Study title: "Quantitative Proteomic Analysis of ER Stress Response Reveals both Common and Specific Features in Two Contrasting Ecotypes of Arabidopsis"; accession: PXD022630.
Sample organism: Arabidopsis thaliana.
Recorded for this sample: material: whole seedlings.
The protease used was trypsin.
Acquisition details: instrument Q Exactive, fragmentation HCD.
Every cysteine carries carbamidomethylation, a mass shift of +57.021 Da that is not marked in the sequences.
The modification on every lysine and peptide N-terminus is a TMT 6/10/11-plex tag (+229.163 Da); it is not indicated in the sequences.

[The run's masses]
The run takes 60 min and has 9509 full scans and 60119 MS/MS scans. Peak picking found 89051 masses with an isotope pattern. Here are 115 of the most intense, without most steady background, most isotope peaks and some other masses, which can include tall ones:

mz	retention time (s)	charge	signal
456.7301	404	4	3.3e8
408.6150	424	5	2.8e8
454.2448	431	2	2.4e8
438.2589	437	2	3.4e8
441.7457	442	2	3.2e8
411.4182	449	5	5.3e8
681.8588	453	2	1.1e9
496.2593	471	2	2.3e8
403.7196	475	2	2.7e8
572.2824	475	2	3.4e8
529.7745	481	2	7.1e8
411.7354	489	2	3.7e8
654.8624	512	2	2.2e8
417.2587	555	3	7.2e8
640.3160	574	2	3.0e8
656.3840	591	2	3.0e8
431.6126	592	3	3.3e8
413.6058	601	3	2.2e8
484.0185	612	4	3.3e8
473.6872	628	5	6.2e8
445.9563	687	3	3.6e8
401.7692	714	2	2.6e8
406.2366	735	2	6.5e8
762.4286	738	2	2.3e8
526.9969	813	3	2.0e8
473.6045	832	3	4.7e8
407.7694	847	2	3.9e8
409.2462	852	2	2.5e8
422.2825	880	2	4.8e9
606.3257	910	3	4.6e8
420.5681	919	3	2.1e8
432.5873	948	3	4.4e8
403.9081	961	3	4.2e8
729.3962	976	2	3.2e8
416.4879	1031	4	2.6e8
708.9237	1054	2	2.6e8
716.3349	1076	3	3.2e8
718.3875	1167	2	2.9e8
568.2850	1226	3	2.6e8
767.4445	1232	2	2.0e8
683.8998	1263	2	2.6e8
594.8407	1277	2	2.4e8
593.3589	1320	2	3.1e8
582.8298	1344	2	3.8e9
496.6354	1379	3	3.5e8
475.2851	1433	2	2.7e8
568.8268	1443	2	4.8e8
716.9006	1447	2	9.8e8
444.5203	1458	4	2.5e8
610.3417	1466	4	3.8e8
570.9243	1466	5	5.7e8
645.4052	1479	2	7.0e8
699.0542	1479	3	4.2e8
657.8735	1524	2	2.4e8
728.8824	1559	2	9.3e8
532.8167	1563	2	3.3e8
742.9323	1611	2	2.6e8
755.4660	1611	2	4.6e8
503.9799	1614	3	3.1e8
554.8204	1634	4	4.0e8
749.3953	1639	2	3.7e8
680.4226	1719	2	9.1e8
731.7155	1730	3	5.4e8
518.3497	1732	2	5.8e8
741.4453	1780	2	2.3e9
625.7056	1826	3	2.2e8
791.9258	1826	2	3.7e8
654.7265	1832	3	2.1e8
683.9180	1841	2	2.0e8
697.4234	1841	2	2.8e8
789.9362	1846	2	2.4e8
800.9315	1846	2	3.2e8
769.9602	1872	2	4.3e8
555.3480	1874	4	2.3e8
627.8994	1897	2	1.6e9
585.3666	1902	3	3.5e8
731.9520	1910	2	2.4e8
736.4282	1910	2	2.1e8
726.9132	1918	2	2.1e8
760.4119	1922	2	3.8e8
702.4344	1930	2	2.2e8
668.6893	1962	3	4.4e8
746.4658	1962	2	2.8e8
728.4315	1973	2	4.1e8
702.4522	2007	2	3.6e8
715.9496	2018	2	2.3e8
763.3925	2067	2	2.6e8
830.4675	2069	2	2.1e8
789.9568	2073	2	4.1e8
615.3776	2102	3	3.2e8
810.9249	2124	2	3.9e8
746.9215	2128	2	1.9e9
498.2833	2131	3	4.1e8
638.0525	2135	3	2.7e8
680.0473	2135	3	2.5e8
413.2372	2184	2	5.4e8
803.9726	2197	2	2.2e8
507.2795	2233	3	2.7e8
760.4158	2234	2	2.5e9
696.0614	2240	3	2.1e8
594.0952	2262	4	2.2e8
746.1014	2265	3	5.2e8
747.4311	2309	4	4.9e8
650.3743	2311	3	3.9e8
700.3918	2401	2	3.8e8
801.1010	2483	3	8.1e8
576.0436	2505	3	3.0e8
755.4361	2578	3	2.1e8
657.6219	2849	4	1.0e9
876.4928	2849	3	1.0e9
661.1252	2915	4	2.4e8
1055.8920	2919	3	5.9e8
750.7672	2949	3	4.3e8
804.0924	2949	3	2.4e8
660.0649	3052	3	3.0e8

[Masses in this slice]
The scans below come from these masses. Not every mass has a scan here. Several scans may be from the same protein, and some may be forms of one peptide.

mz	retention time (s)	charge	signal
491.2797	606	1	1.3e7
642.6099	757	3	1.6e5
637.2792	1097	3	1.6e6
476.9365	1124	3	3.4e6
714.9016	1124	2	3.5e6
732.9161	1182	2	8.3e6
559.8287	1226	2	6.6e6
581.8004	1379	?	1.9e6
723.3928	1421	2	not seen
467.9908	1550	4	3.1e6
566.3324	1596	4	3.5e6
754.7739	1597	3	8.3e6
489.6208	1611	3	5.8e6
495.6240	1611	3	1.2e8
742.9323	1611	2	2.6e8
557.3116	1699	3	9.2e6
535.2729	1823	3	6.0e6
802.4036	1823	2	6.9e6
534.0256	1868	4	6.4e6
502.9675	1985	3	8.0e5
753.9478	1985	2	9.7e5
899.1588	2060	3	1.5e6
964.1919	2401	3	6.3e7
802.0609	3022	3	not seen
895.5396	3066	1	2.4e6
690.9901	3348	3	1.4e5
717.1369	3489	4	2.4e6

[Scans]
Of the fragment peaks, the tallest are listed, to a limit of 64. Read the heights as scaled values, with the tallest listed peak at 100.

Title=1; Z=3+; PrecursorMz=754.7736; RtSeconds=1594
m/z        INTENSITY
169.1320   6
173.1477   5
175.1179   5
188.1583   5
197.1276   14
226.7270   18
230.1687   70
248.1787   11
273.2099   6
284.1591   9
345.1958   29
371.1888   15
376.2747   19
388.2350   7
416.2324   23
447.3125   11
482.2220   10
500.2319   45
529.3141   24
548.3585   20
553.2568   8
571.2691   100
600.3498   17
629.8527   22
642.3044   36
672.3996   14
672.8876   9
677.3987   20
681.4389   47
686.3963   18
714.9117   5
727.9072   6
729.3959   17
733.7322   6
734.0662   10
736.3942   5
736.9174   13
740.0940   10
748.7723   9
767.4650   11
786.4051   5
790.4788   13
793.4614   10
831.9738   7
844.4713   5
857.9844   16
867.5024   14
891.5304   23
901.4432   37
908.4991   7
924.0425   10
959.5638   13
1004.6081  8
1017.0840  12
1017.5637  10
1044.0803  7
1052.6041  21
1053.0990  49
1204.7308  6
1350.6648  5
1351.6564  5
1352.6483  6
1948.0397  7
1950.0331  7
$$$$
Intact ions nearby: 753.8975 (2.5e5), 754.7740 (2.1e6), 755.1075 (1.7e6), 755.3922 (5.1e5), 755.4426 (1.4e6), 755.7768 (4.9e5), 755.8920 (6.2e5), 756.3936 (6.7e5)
Possible identities:
1. DALAEGDKITLETAK 0.99
Source protein: V-type proton ATPase catalytic subunit A (VHA-A, O23654)
Labelled peaks: 376.2747 y_1, 447.3125 y_2, 548.3585 y_3, 677.3987 y_4, 790.4788 y_5, 891.5304 y_6, 1004.6081 y_7, 681.4389 y_8(2+), 767.4650 y_10(2+), 831.9738 y_11(2+), 867.5024 y_12(2+), 924.0425 y_13(2+), 959.5638 y_14(2+), 345.1958 b_1, 416.2324 b_2, 529.3141 b_3, 600.3498 b_4, 729.3959 b_5, 901.4432 b_7, 629.8527 b_8(2+), 686.3963 b_9(2+), 736.9174 b_10(2+), 793.4614 b_11(2+), 857.9844 b_12(2+), 908.4991 b_13(2+), 727.9072 b_10-H2O(2+), 388.2350 a_2, 748.7723 precursor-H2O(3+), 371.1888 int(LAEG), 230.1687 tag ion

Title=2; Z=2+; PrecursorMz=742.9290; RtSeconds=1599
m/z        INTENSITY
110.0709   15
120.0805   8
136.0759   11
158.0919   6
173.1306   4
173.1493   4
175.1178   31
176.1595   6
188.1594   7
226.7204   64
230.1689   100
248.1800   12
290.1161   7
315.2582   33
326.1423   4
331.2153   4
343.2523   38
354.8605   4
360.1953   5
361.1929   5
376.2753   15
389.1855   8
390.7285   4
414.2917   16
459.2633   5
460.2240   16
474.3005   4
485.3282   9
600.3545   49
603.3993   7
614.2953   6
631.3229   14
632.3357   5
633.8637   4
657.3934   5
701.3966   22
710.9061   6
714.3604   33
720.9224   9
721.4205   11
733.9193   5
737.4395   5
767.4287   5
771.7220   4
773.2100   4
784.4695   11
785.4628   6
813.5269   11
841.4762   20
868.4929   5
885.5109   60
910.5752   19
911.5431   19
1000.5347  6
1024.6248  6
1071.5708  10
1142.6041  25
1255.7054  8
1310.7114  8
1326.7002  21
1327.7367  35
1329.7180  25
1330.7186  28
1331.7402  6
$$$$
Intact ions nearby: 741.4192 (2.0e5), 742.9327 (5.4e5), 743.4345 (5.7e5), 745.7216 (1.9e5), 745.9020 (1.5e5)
Possible identities:
1. LAADTPLLTGQR 0.99
Source protein: V-type proton ATPase catalytic subunit A (VHA-A, O23654)
Labelled peaks: 175.1178 y_1, 360.1953 y_3, 784.4695 y_7, 885.5109 y_8, 1000.5347 y_9, 1071.5708 y_10, 1142.6041 y_11, 343.2523 b_1, 414.2917 b_2, 485.3282 b_3, 600.3545 b_4, 701.3966 b_5, 911.5431 b_7, 1024.6248 b_8, 1310.7114 b_11, 158.0919 y_1-NH3, 767.4287 y_7-NH3, 868.4929 y_8-NH3, 315.2582 a_1, 733.9193 precursor-H2O(2+), 230.1689 tag ion, 785.4628 y_7 M+1

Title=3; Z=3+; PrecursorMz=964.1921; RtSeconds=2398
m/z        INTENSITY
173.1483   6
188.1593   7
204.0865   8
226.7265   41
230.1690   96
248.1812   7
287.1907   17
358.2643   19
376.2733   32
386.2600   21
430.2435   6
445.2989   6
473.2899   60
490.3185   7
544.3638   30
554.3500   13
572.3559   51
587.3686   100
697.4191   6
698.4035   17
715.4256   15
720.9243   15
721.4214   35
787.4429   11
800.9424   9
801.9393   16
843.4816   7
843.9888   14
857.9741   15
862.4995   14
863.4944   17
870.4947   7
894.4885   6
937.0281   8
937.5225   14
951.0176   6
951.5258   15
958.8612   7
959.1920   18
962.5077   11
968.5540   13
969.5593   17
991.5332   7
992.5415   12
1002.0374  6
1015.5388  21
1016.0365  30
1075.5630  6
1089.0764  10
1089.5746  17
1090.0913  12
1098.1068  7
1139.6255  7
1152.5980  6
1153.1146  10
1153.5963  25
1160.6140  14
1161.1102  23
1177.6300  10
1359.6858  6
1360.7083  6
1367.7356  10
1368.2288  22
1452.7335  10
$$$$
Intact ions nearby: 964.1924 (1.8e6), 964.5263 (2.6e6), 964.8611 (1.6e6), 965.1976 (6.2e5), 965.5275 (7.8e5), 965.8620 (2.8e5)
Possible identities:
1. GVSVPALDKDCLWEFQPNK 0.99
Source protein: V-type proton ATPase catalytic subunit A (VHA-A, O23654)
Labelled peaks: 376.2733 y_1, 490.3185 y_2, 587.3686 y_3, 715.4256 y_4, 862.4995 y_5, 991.5332 y_6, 1177.6300 y_7, 287.1907 b_1, 386.2600 b_2, 473.2899 b_3, 572.3559 b_4, 968.5540 b_8, 720.9243 b_10(2+), 800.9424 b_11(2+), 1152.5980 b_16(2+), 697.4191 y_4-H2O, 698.4035 y_4-NH3, 554.3500 b_4-H2O, 358.2643 a_2, 445.2989 a_3, 544.3638 a_4, 230.1690 tag ion, 1153.1146 b_16(2+) M+1

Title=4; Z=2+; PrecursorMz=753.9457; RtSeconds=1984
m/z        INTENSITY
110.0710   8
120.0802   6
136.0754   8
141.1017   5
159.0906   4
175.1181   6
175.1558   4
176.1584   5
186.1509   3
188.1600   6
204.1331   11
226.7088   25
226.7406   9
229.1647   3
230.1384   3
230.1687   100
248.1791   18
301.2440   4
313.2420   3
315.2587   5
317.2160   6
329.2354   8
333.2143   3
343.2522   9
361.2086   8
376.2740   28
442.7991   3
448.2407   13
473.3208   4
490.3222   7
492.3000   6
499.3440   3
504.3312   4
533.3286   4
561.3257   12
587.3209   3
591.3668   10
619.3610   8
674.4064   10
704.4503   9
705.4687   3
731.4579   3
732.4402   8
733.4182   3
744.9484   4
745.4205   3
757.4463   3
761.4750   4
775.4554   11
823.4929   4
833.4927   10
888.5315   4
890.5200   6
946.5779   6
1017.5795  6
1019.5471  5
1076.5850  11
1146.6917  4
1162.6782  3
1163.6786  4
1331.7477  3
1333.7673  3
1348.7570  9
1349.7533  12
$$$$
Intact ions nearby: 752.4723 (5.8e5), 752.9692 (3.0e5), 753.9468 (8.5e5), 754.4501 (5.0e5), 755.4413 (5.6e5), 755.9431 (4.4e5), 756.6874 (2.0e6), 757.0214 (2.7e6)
Possible identities:
1. MSILTIENK 0.99
Source protein: Receptor serine/threonine kinase-like protein (T9A21.100, O49728)
Labelled peaks: 376.2740 y_1, 490.3222 y_2, 619.3610 y_3, 732.4402 y_4, 833.4927 y_5, 946.5779 y_6, 1146.6917 y_8, 361.2086 b_1, 448.2407 b_2, 561.3257 b_3, 674.4064 b_4, 775.4554 b_5, 888.5315 b_6, 1017.5795 b_7, 757.4463 b_5-H2O, 333.2143 a_1, 533.3286 a_3, 744.9484 precursor-H2O(2+), 230.1687 tag ion

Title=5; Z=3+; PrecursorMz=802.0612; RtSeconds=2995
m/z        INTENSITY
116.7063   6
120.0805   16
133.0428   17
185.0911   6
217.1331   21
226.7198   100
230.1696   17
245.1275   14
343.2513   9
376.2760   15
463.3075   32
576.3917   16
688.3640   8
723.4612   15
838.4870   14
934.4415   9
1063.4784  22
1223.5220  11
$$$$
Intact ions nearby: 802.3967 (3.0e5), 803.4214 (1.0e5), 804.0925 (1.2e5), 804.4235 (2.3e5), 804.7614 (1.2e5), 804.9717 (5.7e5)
Possible identities:
1. ISEEDMECPFVDFLSK 0.99
Source protein: Rab escort protein 1 (AXX17_At3g06330, A0A178VP75)
Labelled peaks: 376.2760 y_1, 463.3075 y_2, 576.3917 y_3, 723.4612 y_4, 838.4870 y_5, 343.2513 b_1, 688.3640 b_4, 934.4415 b_6, 1063.4784 b_7, 1223.5220 b_8, 217.1331 int(PF-CO), 245.1275 int(PF), 120.0805 immonium F, 133.0428 immonium C(cam), 230.1696 tag ion

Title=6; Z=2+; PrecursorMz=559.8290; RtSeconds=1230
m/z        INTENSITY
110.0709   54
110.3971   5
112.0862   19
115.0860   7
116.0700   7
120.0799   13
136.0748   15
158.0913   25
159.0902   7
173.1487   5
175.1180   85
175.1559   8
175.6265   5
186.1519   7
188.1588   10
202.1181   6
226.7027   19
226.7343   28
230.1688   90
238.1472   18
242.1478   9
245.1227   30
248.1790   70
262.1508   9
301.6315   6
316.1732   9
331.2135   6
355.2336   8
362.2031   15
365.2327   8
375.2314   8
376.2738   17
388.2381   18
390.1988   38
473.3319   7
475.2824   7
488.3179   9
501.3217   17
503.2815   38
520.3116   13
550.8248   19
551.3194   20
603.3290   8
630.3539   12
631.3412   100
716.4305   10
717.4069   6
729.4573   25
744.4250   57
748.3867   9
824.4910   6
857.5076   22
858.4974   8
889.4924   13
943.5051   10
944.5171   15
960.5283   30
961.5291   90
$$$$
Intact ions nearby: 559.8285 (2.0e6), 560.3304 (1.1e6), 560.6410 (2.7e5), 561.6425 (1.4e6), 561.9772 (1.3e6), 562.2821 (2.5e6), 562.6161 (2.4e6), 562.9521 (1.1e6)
Possible identities:
1. CIQILSR 0.99
Source protein: Chaperone protein ClpB3, chloroplastic (CLPB3, Q9LF37)
Labelled peaks: 175.1180 y_1, 262.1508 y_2, 375.2314 y_3, 488.3179 y_4, 729.4573 y_6, 365.2327 y_6(2+), 390.1988 b_1, 503.2815 b_2, 631.3412 b_3, 744.4250 b_4, 857.5076 b_5, 158.0913 y_1-NH3, 245.1227 y_2-NH3, 362.2031 a_1, 475.2824 a_2, 716.4305 a_4, 550.8248 precursor-H2O(2+), 551.3194 precursor-NH3(2+), 242.1478 int(IQ), 355.2336 int(IQI), 112.0862 immonium R-NH3, 230.1688 tag ion, 858.4974 b_5 M+1

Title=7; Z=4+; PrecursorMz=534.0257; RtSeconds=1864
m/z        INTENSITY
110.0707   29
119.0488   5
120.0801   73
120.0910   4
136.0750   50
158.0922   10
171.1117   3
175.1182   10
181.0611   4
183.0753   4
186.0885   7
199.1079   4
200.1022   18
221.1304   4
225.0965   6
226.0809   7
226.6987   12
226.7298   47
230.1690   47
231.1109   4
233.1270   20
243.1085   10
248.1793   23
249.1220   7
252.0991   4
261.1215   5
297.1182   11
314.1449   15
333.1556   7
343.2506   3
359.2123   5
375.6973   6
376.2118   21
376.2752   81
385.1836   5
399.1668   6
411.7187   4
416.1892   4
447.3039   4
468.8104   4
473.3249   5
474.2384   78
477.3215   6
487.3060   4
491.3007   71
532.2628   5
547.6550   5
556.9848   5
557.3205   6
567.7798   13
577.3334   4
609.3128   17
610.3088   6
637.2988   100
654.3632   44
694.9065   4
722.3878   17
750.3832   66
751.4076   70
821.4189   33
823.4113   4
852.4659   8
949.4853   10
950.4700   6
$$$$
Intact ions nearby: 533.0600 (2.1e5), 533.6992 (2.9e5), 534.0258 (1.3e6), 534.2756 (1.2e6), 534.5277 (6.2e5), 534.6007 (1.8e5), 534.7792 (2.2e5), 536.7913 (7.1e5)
Possible identities:
1. EDYLAQNAFTPYDK 0.99
Source protein: V-type proton ATPase catalytic subunit A (VHA-A, O23654)
Labelled peaks: 376.2752 y_1, 491.3007 y_2, 654.3632 y_3, 751.4076 y_4, 376.2118 y_4(2+), 852.4659 y_5, 359.2123 b_1, 474.2384 b_2, 637.2988 b_3, 750.3832 b_4, 821.4189 b_5, 949.4853 b_6, 609.3128 a_3, 722.3878 a_4, 158.0922 int(NA-CO), 171.1117 int(TP-CO), 186.0885 int(NA), 199.1079 int(TP), 200.1022 int(AQ), 221.1304 int(FT-CO), 231.1109 int(FT-H2O), 233.1270 int(PY-CO), 243.1085 int(QN), 249.1220 int(FT), 261.1215 int(PY), 314.1449 int(AQN), 333.1556 int(NAF), 385.1836 int(AQNA), 120.0801 immonium F, 136.0750 immonium Y, 230.1690 tag ion, 610.3088 a_3 M+1

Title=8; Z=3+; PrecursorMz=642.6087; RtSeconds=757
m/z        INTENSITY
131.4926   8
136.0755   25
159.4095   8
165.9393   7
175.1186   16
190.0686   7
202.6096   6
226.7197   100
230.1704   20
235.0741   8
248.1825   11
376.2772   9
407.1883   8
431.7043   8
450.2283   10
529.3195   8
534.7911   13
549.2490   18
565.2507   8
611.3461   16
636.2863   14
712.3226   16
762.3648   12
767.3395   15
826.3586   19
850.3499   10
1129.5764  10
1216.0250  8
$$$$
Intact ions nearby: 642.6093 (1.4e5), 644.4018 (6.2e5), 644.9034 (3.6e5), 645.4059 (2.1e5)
Possible identities:
1. DM(ox)GYNVSM(ox)MADSTSR 0.90
2. DM(ox)GYNVSMM(ox)ADSTSR 0.05
Source protein: V-type proton ATPase catalytic subunit A (VHA-A, O23654)
Labelled peaks, taking the likeliest candidate: 175.1186 y_1, 450.2283 y_4, 565.2507 y_5, 636.2863 y_6, 767.3395 y_7, 549.2490 b_3, 712.3226 b_4, 826.3586 b_5, 762.3648 b_5-CH4SO, 136.0755 immonium Y, 230.1704 tag ion

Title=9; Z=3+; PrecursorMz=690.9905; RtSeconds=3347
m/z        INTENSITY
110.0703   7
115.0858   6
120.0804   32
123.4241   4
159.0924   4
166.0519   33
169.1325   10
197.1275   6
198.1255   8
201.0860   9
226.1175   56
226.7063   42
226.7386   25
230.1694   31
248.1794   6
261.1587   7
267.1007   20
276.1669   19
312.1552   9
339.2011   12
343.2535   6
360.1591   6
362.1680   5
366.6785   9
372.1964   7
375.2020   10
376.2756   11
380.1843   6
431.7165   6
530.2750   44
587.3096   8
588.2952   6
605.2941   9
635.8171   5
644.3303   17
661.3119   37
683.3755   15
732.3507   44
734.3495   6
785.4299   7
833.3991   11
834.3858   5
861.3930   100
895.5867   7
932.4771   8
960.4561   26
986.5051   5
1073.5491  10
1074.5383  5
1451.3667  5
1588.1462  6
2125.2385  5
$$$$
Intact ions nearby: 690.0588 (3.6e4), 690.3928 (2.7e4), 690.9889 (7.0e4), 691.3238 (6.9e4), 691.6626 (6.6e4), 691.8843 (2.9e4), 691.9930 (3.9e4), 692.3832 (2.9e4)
Possible identities:
1. GNEMAEVLMDFPQLTM(ox) 0.99
Source protein: V-type proton ATPase catalytic subunit A (VHA-A, O23654)
Labelled peaks: 166.0519 y_1, 267.1007 y_2, 380.1843 y_3, 605.2941 y_5, 530.2750 b_3, 661.3119 b_4, 732.3507 b_5, 861.3930 b_6, 960.4561 b_7, 1073.5491 b_8, 362.1680 y_3-H2O, 734.3495 y_6-H2O, 833.3991 a_6, 932.4771 a_7, 198.1255 int(PQ-CO), 201.0860 int(AE), 226.1175 int(PQ), 339.2011 int(PQL), 360.1591 int(LMD), 120.0804 immonium F, 230.1694 tag ion, 1074.5383 b_8 M+1

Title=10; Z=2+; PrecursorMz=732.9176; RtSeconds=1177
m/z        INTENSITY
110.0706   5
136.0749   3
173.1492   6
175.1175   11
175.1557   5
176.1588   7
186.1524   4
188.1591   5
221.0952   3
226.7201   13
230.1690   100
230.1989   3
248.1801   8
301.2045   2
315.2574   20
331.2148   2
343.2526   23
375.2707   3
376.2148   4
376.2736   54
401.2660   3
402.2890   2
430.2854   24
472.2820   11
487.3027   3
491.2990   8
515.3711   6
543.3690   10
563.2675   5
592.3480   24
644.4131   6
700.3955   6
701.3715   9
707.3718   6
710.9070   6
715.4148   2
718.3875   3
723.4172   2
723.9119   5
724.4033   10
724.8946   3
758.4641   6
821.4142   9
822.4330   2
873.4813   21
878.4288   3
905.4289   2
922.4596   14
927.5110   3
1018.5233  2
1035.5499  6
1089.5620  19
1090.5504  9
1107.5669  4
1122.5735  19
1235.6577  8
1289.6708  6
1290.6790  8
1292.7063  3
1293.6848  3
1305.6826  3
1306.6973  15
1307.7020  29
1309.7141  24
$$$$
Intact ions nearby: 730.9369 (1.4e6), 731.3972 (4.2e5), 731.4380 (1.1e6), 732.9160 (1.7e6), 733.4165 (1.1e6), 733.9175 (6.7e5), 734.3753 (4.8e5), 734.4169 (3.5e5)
Possible identities:
1. LSLTNDTDK 0.99
Source protein: Chaperone protein ClpB3, chloroplastic (CLPB3, Q9LF37)
Labelled peaks: 376.2736 y_1, 491.2990 y_2, 592.3480 y_3, 707.3718 y_4, 821.4142 y_5, 922.4596 y_6, 1035.5499 y_7, 1122.5735 y_8, 343.2526 b_1, 430.2854 b_2, 543.3690 b_3, 644.4131 b_4, 758.4641 b_5, 873.4813 b_6, 1089.5620 b_8, 905.4289 y_6-NH3, 1018.5233 y_7-NH3, 315.2574 a_1, 402.2890 a_2, 515.3711 a_3, 723.9119 precursor-H2O(2+), 724.4033 precursor-NH3(2+), 230.1690 tag ion, 724.8946 precursor-NH3(2+) M+1, 1090.5504 b_8 M+1

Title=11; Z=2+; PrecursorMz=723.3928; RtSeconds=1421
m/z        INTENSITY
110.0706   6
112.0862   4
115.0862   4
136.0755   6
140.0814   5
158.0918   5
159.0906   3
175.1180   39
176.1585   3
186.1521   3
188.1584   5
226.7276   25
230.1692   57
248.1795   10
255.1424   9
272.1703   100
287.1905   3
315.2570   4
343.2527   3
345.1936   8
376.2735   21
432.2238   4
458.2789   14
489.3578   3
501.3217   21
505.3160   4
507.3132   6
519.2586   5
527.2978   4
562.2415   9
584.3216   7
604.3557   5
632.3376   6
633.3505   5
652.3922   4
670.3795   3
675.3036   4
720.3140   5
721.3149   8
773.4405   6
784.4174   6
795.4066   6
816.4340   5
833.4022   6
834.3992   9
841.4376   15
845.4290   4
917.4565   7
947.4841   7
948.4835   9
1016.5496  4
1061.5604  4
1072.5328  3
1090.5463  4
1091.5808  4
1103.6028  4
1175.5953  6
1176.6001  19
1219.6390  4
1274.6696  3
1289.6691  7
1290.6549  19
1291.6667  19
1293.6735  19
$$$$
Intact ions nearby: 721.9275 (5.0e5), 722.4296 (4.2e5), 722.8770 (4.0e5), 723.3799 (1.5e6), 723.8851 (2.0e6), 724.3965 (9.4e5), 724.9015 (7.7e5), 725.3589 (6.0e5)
Possible identities: none found

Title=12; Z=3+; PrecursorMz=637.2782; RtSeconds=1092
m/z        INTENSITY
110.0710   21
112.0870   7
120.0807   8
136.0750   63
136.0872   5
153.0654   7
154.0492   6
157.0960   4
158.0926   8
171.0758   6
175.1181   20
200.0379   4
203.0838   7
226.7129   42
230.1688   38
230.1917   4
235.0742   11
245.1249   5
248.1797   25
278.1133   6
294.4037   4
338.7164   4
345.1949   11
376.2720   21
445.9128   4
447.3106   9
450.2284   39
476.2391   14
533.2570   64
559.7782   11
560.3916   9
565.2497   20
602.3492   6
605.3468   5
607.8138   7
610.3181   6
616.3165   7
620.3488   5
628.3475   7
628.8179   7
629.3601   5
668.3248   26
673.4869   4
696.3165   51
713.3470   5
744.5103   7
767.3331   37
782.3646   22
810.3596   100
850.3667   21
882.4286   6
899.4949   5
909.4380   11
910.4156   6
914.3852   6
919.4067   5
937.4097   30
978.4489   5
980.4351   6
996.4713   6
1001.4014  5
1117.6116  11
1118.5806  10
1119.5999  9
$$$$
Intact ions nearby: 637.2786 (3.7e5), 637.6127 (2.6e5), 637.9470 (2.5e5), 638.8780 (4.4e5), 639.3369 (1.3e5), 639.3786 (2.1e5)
Compared with scan 8, the neutral mass is about 15.99 Da lighter. The peaks in common include that scan's y_1, y_4, y_5 and y_7. Shifted by that mass: scan 8's b_3 to 533.2570, b_4 to 696.3165, b_5 to 810.3596.
Possible identities:
1. DMGYNVSM(ox)MADSTSR 0.95
Source protein: V-type proton ATPase catalytic subunit A (VHA-A, O23654)
Labelled peaks: 175.1181 y_1, 450.2284 y_4, 565.2497 y_5, 767.3331 y_7, 914.3852 y_8, 1001.4014 y_9, 345.1949 b_1, 476.2391 b_2, 533.2570 b_3, 696.3165 b_4, 810.3596 b_5, 909.4380 b_6, 996.4713 b_7, 158.0926 y_1-NH3, 245.1249 y_2-NH3, 850.3667 y_8-CH4SO, 937.4097 y_9-CH4SO, 978.4489 b_7-H2O, 668.3248 a_4, 782.3646 a_5, 203.0838 int(MA), 235.0742 int(SM(ox)), 278.1133 int(YN), 112.0870 immonium R-NH3, 136.0750 immonium Y, 230.1688 tag ion

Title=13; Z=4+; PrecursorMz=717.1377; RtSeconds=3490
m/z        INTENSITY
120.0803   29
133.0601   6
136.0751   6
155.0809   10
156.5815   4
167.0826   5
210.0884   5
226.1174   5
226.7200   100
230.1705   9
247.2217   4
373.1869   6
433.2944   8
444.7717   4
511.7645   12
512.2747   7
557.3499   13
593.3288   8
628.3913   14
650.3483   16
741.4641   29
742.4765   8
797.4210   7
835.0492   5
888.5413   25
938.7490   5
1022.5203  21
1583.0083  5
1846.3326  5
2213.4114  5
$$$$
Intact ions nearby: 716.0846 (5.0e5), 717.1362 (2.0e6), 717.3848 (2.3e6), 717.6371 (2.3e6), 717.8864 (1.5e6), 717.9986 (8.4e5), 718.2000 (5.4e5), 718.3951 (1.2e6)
Possible identities:
1. VLDALFPSVLGGTCAIPGAFGCGK 0.90
Source protein: V-type proton ATPase catalytic subunit A (VHA-A, O23654)
Labelled peaks: 433.2944 y_2, 593.3288 y_3, 650.3483 y_4, 797.4210 y_5, 1022.5203 y_8, 511.7645 y_8(2+), 557.3499 b_3, 628.3913 b_4, 741.4641 b_5, 888.5413 b_6, 155.0809 int(PG), 226.1174 int(PGA), 373.1869 int(PGAF), 120.0803 immonium F, 230.1705 tag ion, 512.2747 y_8(2+) M+1, 742.4765 b_5 M+1

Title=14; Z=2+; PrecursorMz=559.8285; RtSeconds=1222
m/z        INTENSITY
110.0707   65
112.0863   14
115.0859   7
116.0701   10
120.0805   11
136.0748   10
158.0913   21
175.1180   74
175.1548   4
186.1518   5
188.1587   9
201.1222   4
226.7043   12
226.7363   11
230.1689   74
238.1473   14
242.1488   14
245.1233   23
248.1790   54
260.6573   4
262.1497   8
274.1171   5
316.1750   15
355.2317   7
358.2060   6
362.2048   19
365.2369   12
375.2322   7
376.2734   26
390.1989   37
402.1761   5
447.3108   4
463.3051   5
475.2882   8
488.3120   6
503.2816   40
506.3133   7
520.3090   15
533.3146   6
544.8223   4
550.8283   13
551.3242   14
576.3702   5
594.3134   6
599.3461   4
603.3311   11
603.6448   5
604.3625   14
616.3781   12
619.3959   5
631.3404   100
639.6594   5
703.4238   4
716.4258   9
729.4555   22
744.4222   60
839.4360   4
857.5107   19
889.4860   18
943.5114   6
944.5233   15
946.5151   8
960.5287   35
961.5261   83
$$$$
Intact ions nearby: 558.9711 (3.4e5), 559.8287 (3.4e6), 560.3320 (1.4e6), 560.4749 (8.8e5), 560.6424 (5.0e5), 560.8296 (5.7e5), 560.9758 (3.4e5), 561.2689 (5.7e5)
The same precursor as scan 6 and at about the same time. Recurring here: scan 6's b_4, b_5, y_1, y_2, y_3, y_4, y_6 and y_6(2+).
Possible identities:
1. CIQILSR 0.99
Source protein: Chaperone protein ClpB3, chloroplastic (CLPB3, Q9LF37)
Labelled peaks: 175.1180 y_1, 262.1497 y_2, 375.2322 y_3, 488.3120 y_4, 616.3781 y_5, 729.4555 y_6, 365.2369 y_6(2+), 390.1989 b_1, 503.2816 b_2, 631.3404 b_3, 744.4222 b_4, 857.5107 b_5, 158.0913 y_1-NH3, 245.1233 y_2-NH3, 358.2060 y_3-NH3, 599.3461 y_5-NH3, 362.2048 a_1, 475.2882 a_2, 716.4258 a_4, 550.8283 precursor-H2O(2+), 201.1222 int(LS), 242.1488 int(IQ), 355.2317 int(IQI), 112.0863 immonium R-NH3, 230.1689 tag ion, 551.3242 precursor-H2O(2+) M+1

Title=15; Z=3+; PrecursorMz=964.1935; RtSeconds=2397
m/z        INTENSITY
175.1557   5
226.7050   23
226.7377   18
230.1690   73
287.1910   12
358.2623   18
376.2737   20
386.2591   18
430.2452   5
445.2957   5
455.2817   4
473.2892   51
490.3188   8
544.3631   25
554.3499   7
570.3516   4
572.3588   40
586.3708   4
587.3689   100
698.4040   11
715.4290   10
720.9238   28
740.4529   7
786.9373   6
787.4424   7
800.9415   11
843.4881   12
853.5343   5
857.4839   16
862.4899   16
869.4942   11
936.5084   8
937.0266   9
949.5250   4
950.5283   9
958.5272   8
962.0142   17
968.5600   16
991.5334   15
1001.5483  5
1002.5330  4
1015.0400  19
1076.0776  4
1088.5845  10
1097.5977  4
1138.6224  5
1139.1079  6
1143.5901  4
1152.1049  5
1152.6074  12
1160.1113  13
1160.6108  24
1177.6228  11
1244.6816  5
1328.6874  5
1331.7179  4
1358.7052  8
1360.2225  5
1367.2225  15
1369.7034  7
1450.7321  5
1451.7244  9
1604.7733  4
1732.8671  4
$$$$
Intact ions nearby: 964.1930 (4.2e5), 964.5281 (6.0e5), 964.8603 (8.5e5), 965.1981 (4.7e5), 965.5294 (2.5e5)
Same precursor as scan 3 and at about the same time. Recurring here: that scan's b_16(2+), y_1, y_2, y_3, y_4, y_5, y_6 and y_7.
Possible identities:
1. GVSVPALDKDCLWEFQPNK 0.99
Source protein: V-type proton ATPase catalytic subunit A (VHA-A, O23654)
Labelled peaks: 376.2737 y_1, 490.3188 y_2, 587.3689 y_3, 715.4290 y_4, 862.4899 y_5, 991.5334 y_6, 1177.6228 y_7, 1450.7321 y_9, 962.0142 y_11(2+), 1076.0776 y_13(2+), 1160.1113 y_15(2+), 287.1910 b_1, 386.2591 b_2, 473.2892 b_3, 572.3588 b_4, 740.4529 b_6, 853.5343 b_7, 968.5600 b_8, 720.9238 b_10(2+), 800.9415 b_11(2+), 857.4839 b_12(2+), 950.5283 b_13(2+), 1015.0400 b_14(2+), 1088.5845 b_15(2+), 1152.6074 b_16(2+), 570.3516 y_3-NH3, 698.4040 y_4-NH3, 455.2817 b_3-H2O, 554.3499 b_4-H2O, 1143.5901 b_16-H2O(2+), 358.2623 a_2, 445.2957 a_3, 544.3631 a_4, 958.5272 precursor-NH3(3+), 586.3708 int(LDK), 869.4942 int(PALDKD), 230.1690 tag ion, 1160.6108 y_15(2+) M+1, 1451.7244 y_9 M+1

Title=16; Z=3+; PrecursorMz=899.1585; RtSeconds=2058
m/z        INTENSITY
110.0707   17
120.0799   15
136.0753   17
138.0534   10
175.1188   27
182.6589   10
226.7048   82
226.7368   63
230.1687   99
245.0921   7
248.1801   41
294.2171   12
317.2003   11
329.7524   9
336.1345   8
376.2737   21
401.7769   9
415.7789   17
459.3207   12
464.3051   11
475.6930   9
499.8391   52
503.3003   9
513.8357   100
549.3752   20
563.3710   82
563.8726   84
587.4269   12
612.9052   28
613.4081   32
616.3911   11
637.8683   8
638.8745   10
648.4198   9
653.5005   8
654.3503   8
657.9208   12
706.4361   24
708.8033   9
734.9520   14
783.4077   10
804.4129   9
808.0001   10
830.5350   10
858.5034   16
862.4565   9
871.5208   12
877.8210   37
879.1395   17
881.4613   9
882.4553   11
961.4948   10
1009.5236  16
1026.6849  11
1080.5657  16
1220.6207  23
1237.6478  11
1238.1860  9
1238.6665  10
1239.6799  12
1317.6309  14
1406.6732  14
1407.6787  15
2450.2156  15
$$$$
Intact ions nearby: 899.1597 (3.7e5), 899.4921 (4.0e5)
Possible identities:
1. KVSGPVVVADGM(ox)AGAAMYELVR at M+1 0.99
Source protein: V-type proton ATPase catalytic subunit A (VHA-A, O23654)
Labelled peaks: 175.1188 y_1, 881.4613 y_7, 1009.5236 y_9, 1080.5657 y_10, 961.4948 y_19(2+), 587.4269 b_1, 294.2171 b_1(2+), 830.5350 b_4, 415.7789 b_4(2+), 464.3051 b_5(2+), 1026.6849 b_6, 513.8357 b_6(2+), 563.3710 b_7(2+), 612.9052 b_8(2+), 648.4198 b_9(2+), 808.0001 b_12(2+), 1220.6207 y_12-CH4SO, 1406.6732 y_14-CH4SO, 136.0753 immonium Y, 230.1687 tag ion, 563.8726 b_7(2+) M+1, 613.4081 b_8(2+) M+1, 882.4553 y_7 M+1, 1407.6787 y_14-CH4SO M+1

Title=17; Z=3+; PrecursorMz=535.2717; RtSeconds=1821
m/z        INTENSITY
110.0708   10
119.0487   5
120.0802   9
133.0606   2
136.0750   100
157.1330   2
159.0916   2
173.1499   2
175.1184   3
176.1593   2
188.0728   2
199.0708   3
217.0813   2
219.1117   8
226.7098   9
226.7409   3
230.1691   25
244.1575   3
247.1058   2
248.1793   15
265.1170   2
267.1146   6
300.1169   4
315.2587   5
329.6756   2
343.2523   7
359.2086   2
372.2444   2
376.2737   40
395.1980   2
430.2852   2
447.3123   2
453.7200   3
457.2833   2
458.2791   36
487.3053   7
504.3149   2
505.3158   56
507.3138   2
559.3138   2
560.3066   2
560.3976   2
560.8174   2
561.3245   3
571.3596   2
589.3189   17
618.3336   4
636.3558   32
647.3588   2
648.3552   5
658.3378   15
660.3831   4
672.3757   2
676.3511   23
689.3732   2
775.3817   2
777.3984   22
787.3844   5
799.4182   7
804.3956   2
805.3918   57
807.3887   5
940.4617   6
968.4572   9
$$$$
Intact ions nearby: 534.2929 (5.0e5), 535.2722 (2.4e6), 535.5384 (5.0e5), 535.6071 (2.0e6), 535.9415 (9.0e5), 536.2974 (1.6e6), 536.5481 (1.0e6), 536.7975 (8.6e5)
Possible identities:
1. IDMSEYMEK 0.99
Source protein: Chaperone protein ClpB3, chloroplastic (CLPB3, Q9LF37)
Labelled peaks: 376.2737 y_1, 505.3158 y_2, 636.3558 y_3, 799.4182 y_4, 343.2523 b_1, 458.2791 b_2, 589.3189 b_3, 676.3511 b_4, 805.3918 b_5, 968.4572 b_6, 487.3053 y_2-H2O, 244.1575 y_2-H2O(2+), 658.3378 b_4-H2O, 787.3844 b_5-H2O, 315.2587 a_1, 430.2852 a_2, 561.3245 a_3, 648.3552 a_4, 777.3984 a_5, 940.4617 a_6, 199.0708 int(SE-H2O), 217.0813 int(SE), 136.0750 immonium Y, 230.1691 tag ion

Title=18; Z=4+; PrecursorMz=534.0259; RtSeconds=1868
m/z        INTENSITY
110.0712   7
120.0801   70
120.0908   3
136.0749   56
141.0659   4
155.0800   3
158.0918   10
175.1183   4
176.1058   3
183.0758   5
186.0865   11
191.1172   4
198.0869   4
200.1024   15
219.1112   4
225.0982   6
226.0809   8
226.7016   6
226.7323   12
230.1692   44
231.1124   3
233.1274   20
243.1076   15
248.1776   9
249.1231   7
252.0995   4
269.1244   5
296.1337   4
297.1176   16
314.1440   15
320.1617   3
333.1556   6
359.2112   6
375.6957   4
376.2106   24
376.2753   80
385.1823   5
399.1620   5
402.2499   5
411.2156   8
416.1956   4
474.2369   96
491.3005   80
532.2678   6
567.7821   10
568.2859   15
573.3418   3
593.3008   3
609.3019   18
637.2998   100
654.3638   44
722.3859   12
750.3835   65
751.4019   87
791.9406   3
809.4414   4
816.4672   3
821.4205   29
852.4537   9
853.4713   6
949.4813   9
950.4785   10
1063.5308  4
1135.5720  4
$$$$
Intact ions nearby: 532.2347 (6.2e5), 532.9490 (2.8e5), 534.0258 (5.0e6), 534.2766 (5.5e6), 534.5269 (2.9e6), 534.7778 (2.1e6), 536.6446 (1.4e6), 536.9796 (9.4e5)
The same precursor as scan 7 and at about the same time. The peaks in common include scan 7's b_4, b_5, b_6, y_1, y_2, y_3, y_4(2+) and y_5.
Possible identities:
1. EDYLAQNAFTPYDK 0.99
Source protein: V-type proton ATPase catalytic subunit A (VHA-A, O23654)
Labelled peaks: 376.2753 y_1, 491.3005 y_2, 654.3638 y_3, 376.2106 y_4(2+), 852.4537 y_5, 359.2112 b_1, 474.2369 b_2, 637.2998 b_3, 750.3835 b_4, 821.4205 b_5, 949.4813 b_6, 1063.5308 b_7, 609.3019 a_3, 722.3859 a_4, 158.0918 int(NA-CO), 186.0865 int(NA), 191.1172 int(AF-CO), 200.1024 int(AQ), 219.1112 int(AF), 231.1124 int(FT-H2O), 243.1076 int(QN), 249.1231 int(FT), 314.1440 int(AQN), 320.1617 int(AFT), 333.1556 int(NAF), 385.1823 int(AQNA), 120.0801 immonium F, 136.0749 immonium Y, 230.1692 tag ion, 853.4713 y_5 M+1, 950.4785 b_6 M+1

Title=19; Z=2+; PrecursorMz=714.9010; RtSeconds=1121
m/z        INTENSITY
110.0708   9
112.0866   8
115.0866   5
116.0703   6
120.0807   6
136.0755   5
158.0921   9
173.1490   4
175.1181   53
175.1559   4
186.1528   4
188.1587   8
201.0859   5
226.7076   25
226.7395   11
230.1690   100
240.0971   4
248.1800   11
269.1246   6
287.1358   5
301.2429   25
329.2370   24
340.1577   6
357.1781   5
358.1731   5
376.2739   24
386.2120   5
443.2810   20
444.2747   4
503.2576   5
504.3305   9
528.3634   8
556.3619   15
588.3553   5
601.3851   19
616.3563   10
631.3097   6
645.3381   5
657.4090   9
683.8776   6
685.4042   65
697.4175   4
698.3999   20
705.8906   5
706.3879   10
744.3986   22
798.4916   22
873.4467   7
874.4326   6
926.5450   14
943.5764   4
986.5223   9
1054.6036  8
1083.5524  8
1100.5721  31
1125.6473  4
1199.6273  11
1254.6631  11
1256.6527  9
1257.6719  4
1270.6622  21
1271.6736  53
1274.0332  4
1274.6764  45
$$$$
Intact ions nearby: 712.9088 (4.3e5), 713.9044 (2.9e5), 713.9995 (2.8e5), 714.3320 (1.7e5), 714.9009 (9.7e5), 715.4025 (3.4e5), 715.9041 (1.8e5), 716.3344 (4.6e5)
Possible identities:
1. VNLEIQQAER 0.99
Source protein: Chaperone protein ClpB3, chloroplastic (CLPB3, Q9LF37)
Labelled peaks: 175.1181 y_1, 503.2576 y_4, 631.3097 y_5, 744.3986 y_6, 873.4467 y_7, 986.5223 y_8, 1100.5721 y_9, 329.2370 b_1, 443.2810 b_2, 556.3619 b_3, 685.4042 b_4, 798.4916 b_5, 926.5450 b_6, 1054.6036 b_7, 1125.6473 b_8, 1254.6631 b_9, 158.0921 y_1-NH3, 287.1358 y_2-NH3, 358.1731 y_3-NH3, 1083.5524 y_9-NH3, 301.2429 a_1, 528.3634 a_3, 657.4090 a_4, 705.8906 precursor-H2O(2+), 706.3879 precursor-NH3(2+), 201.0859 int(AE), 357.1781 int(NLE), 112.0866 immonium R-NH3, 230.1690 tag ion

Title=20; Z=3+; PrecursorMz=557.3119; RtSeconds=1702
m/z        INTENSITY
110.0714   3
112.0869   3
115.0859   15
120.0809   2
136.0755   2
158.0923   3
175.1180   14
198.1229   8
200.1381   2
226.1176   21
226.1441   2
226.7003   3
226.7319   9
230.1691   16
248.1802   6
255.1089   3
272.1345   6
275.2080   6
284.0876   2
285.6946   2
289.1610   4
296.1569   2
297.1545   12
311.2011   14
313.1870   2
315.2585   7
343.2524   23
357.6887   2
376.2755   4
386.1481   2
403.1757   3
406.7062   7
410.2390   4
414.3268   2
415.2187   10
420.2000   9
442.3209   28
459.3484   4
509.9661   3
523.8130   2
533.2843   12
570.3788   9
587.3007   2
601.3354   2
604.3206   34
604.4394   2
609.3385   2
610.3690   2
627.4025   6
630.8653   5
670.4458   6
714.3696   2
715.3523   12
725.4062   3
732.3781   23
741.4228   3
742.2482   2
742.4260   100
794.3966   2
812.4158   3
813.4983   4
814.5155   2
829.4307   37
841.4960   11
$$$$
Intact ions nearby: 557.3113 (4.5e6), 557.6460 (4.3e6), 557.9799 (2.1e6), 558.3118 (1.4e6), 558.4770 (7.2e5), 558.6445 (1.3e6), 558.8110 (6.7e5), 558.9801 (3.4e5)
Possible identities:
1. IVQGDVPQALMNR 0.99
Source protein: Chaperone protein ClpB3, chloroplastic (CLPB3, Q9LF37)
Labelled peaks: 175.1180 y_1, 289.1610 y_2, 420.2000 y_3, 533.2843 y_4, 604.3206 y_5, 732.3781 y_6, 829.4307 y_7, 415.2187 y_7(2+), 343.2524 b_1, 442.3209 b_2, 570.3788 b_3, 627.4025 b_4, 742.4260 b_5, 841.4960 b_6, 158.0923 y_1-NH3, 272.1345 y_2-NH3, 403.1757 y_3-NH3, 715.3523 y_6-NH3, 406.7062 y_7-NH3(2+), 610.3690 b_4-NH3, 725.4062 b_5-NH3, 315.2585 a_1, 414.3268 a_2, 813.4983 a_6, 198.1229 int(PQ-CO), 226.1176 int(PQ), 297.1545 int(PQA), 313.1870 int(QAL), 410.2390 int(PQAL), 112.0869 immonium R-NH3, 230.1691 tag ion, 814.5155 a_6 M+1

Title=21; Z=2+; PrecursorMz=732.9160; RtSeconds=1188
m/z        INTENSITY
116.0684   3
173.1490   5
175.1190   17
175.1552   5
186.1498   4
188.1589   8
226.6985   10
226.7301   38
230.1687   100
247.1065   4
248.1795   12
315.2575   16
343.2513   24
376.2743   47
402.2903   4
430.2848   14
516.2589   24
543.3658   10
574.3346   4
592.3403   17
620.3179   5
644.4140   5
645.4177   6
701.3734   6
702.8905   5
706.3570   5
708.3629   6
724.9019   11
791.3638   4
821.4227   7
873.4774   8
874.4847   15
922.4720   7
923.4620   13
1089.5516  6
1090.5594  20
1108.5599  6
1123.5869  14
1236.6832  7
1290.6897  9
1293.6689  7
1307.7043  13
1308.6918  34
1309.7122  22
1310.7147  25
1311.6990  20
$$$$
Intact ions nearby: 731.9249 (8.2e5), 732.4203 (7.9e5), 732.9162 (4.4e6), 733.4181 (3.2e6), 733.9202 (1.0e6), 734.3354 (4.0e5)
The same precursor as scan 10 and at about the same time. Shared peaks include that scan's b_3, b_4, b_6, b_8, y_1, y_3, y_5 and y_6.
Possible identities:
1. LSLTNDTDK 0.99
Source protein: Chaperone protein ClpB3, chloroplastic (CLPB3, Q9LF37)
Labelled peaks: 376.2743 y_1, 592.3403 y_3, 821.4227 y_5, 922.4720 y_6, 343.2513 b_1, 430.2848 b_2, 543.3658 b_3, 644.4140 b_4, 873.4774 b_6, 1089.5516 b_8, 574.3346 y_3-H2O, 315.2575 a_1, 402.2903 a_2, 230.1687 tag ion

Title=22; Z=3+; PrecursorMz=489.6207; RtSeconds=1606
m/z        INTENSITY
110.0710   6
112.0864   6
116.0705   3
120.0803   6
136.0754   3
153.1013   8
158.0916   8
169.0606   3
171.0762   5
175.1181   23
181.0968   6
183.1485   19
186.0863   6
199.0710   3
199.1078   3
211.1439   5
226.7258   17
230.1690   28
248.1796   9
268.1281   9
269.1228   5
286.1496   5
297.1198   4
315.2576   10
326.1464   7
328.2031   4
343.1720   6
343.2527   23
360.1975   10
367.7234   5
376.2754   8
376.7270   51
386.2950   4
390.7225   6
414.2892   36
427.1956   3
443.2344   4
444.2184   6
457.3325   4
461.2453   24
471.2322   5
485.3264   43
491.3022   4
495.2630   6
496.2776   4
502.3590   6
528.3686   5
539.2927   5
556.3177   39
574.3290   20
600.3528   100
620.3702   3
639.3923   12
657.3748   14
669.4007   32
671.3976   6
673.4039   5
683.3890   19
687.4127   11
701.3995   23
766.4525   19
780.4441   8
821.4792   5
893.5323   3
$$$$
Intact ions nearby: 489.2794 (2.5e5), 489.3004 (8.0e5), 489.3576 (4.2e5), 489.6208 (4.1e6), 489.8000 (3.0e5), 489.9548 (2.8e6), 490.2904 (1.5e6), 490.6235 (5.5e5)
Possible identities: unidentified

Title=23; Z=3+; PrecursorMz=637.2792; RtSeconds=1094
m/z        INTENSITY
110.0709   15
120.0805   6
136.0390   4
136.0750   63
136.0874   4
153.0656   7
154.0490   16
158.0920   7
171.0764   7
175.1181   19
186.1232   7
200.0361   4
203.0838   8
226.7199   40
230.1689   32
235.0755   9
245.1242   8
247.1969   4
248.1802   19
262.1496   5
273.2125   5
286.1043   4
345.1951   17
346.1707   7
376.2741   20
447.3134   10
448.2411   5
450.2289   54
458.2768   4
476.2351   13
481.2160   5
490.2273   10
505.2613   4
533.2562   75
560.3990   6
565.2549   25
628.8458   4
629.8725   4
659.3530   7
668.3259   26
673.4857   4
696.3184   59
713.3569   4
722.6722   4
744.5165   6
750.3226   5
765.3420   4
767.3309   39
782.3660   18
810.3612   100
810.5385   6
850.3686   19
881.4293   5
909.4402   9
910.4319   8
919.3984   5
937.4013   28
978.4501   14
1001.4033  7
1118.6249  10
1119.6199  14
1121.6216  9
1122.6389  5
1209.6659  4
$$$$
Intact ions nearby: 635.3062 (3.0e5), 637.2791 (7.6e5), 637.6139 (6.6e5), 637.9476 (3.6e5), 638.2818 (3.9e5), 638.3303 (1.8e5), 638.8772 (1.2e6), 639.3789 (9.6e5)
Same precursor as scan 12 and at about the same time. Recurring here: scan 12's b_3, b_4, b_5, y_1, y_4, y_5, y_7 and y_9.
Possible identities:
1. DMGYNVSM(ox)MADSTSR 0.98
Source protein: V-type proton ATPase catalytic subunit A (VHA-A, O23654)
Labelled peaks: 175.1181 y_1, 262.1496 y_2, 450.2289 y_4, 565.2549 y_5, 767.3309 y_7, 1001.4033 y_9, 345.1951 b_1, 476.2351 b_2, 533.2562 b_3, 696.3184 b_4, 810.3612 b_5, 158.0920 y_1-NH3, 245.1242 y_2-NH3, 346.1707 y_3-NH3, 850.3686 y_8-CH4SO, 937.4013 y_9-CH4SO, 978.4501 b_7-H2O, 448.2411 a_2, 505.2613 a_3, 668.3259 a_4, 782.3660 a_5, 203.0838 int(MA), 235.0755 int(SM(ox)), 136.0750 immonium Y, 230.1689 tag ion

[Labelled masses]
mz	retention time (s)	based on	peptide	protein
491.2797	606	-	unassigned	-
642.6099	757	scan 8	DM(ox)GYNVSM(ox)MADSTSR (site uncertain)	VHA-A
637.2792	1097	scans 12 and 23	DMGYNVSM(ox)MADSTSR	VHA-A
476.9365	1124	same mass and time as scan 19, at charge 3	VNLEIQQAER	CLPB3
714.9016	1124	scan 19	VNLEIQQAER	CLPB3
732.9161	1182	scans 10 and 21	LSLTNDTDK	CLPB3
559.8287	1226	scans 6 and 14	CIQILSR	CLPB3
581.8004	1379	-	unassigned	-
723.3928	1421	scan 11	unassigned	-
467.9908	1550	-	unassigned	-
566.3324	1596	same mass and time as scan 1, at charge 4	DALAEGDKITLETAK	VHA-A
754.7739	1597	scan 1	DALAEGDKITLETAK	VHA-A
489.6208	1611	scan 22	unassigned	-
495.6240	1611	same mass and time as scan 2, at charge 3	LAADTPLLTGQR	VHA-A
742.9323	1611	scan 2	LAADTPLLTGQR	VHA-A
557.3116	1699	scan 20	IVQGDVPQALMNR	CLPB3
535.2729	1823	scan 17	IDMSEYMEK	CLPB3
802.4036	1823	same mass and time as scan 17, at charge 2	IDMSEYMEK	CLPB3
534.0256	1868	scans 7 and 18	EDYLAQNAFTPYDK	VHA-A
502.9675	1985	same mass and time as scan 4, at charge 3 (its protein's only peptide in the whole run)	MSILTIENK	T9A21.100 (rests on one peptide)
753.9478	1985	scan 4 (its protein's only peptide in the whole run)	MSILTIENK	T9A21.100 (rests on one peptide)
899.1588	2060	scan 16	KVSGPVVVADGM(ox)AGAAMYELVR at M+1	VHA-A
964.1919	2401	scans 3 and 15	GVSVPALDKDCLWEFQPNK	VHA-A
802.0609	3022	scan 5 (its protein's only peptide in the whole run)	ISEEDMECPFVDFLSK	Rab escort protein 1 (A0A178VP75) (rests on one peptide)
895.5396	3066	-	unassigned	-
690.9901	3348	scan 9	GNEMAEVLMDFPQLTM(ox)	VHA-A
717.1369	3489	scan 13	VLDALFPSVLGGTCAIPGAFGCGK	VHA-A

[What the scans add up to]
- Scans 1, 2, 3, 7, 8, 9, 12, 13, 15, 16, 18 and 23: 8 peptides of V-type proton ATPase catalytic subunit A (VHA-A, O23654). These scans cover residues 26-47, 124-142, 223-258, 283-298, 342-356, 502-516 and 520-533 of its 623 residues.
- Scans 6, 10, 14, 17, 19, 20 and 21: 5 peptides of Chaperone protein ClpB3, chloroplastic (CLPB3, Q9LF37). These scans cover residues 266-272, 299-311, 503-511, 558-567 and 712-720 of its 968 residues.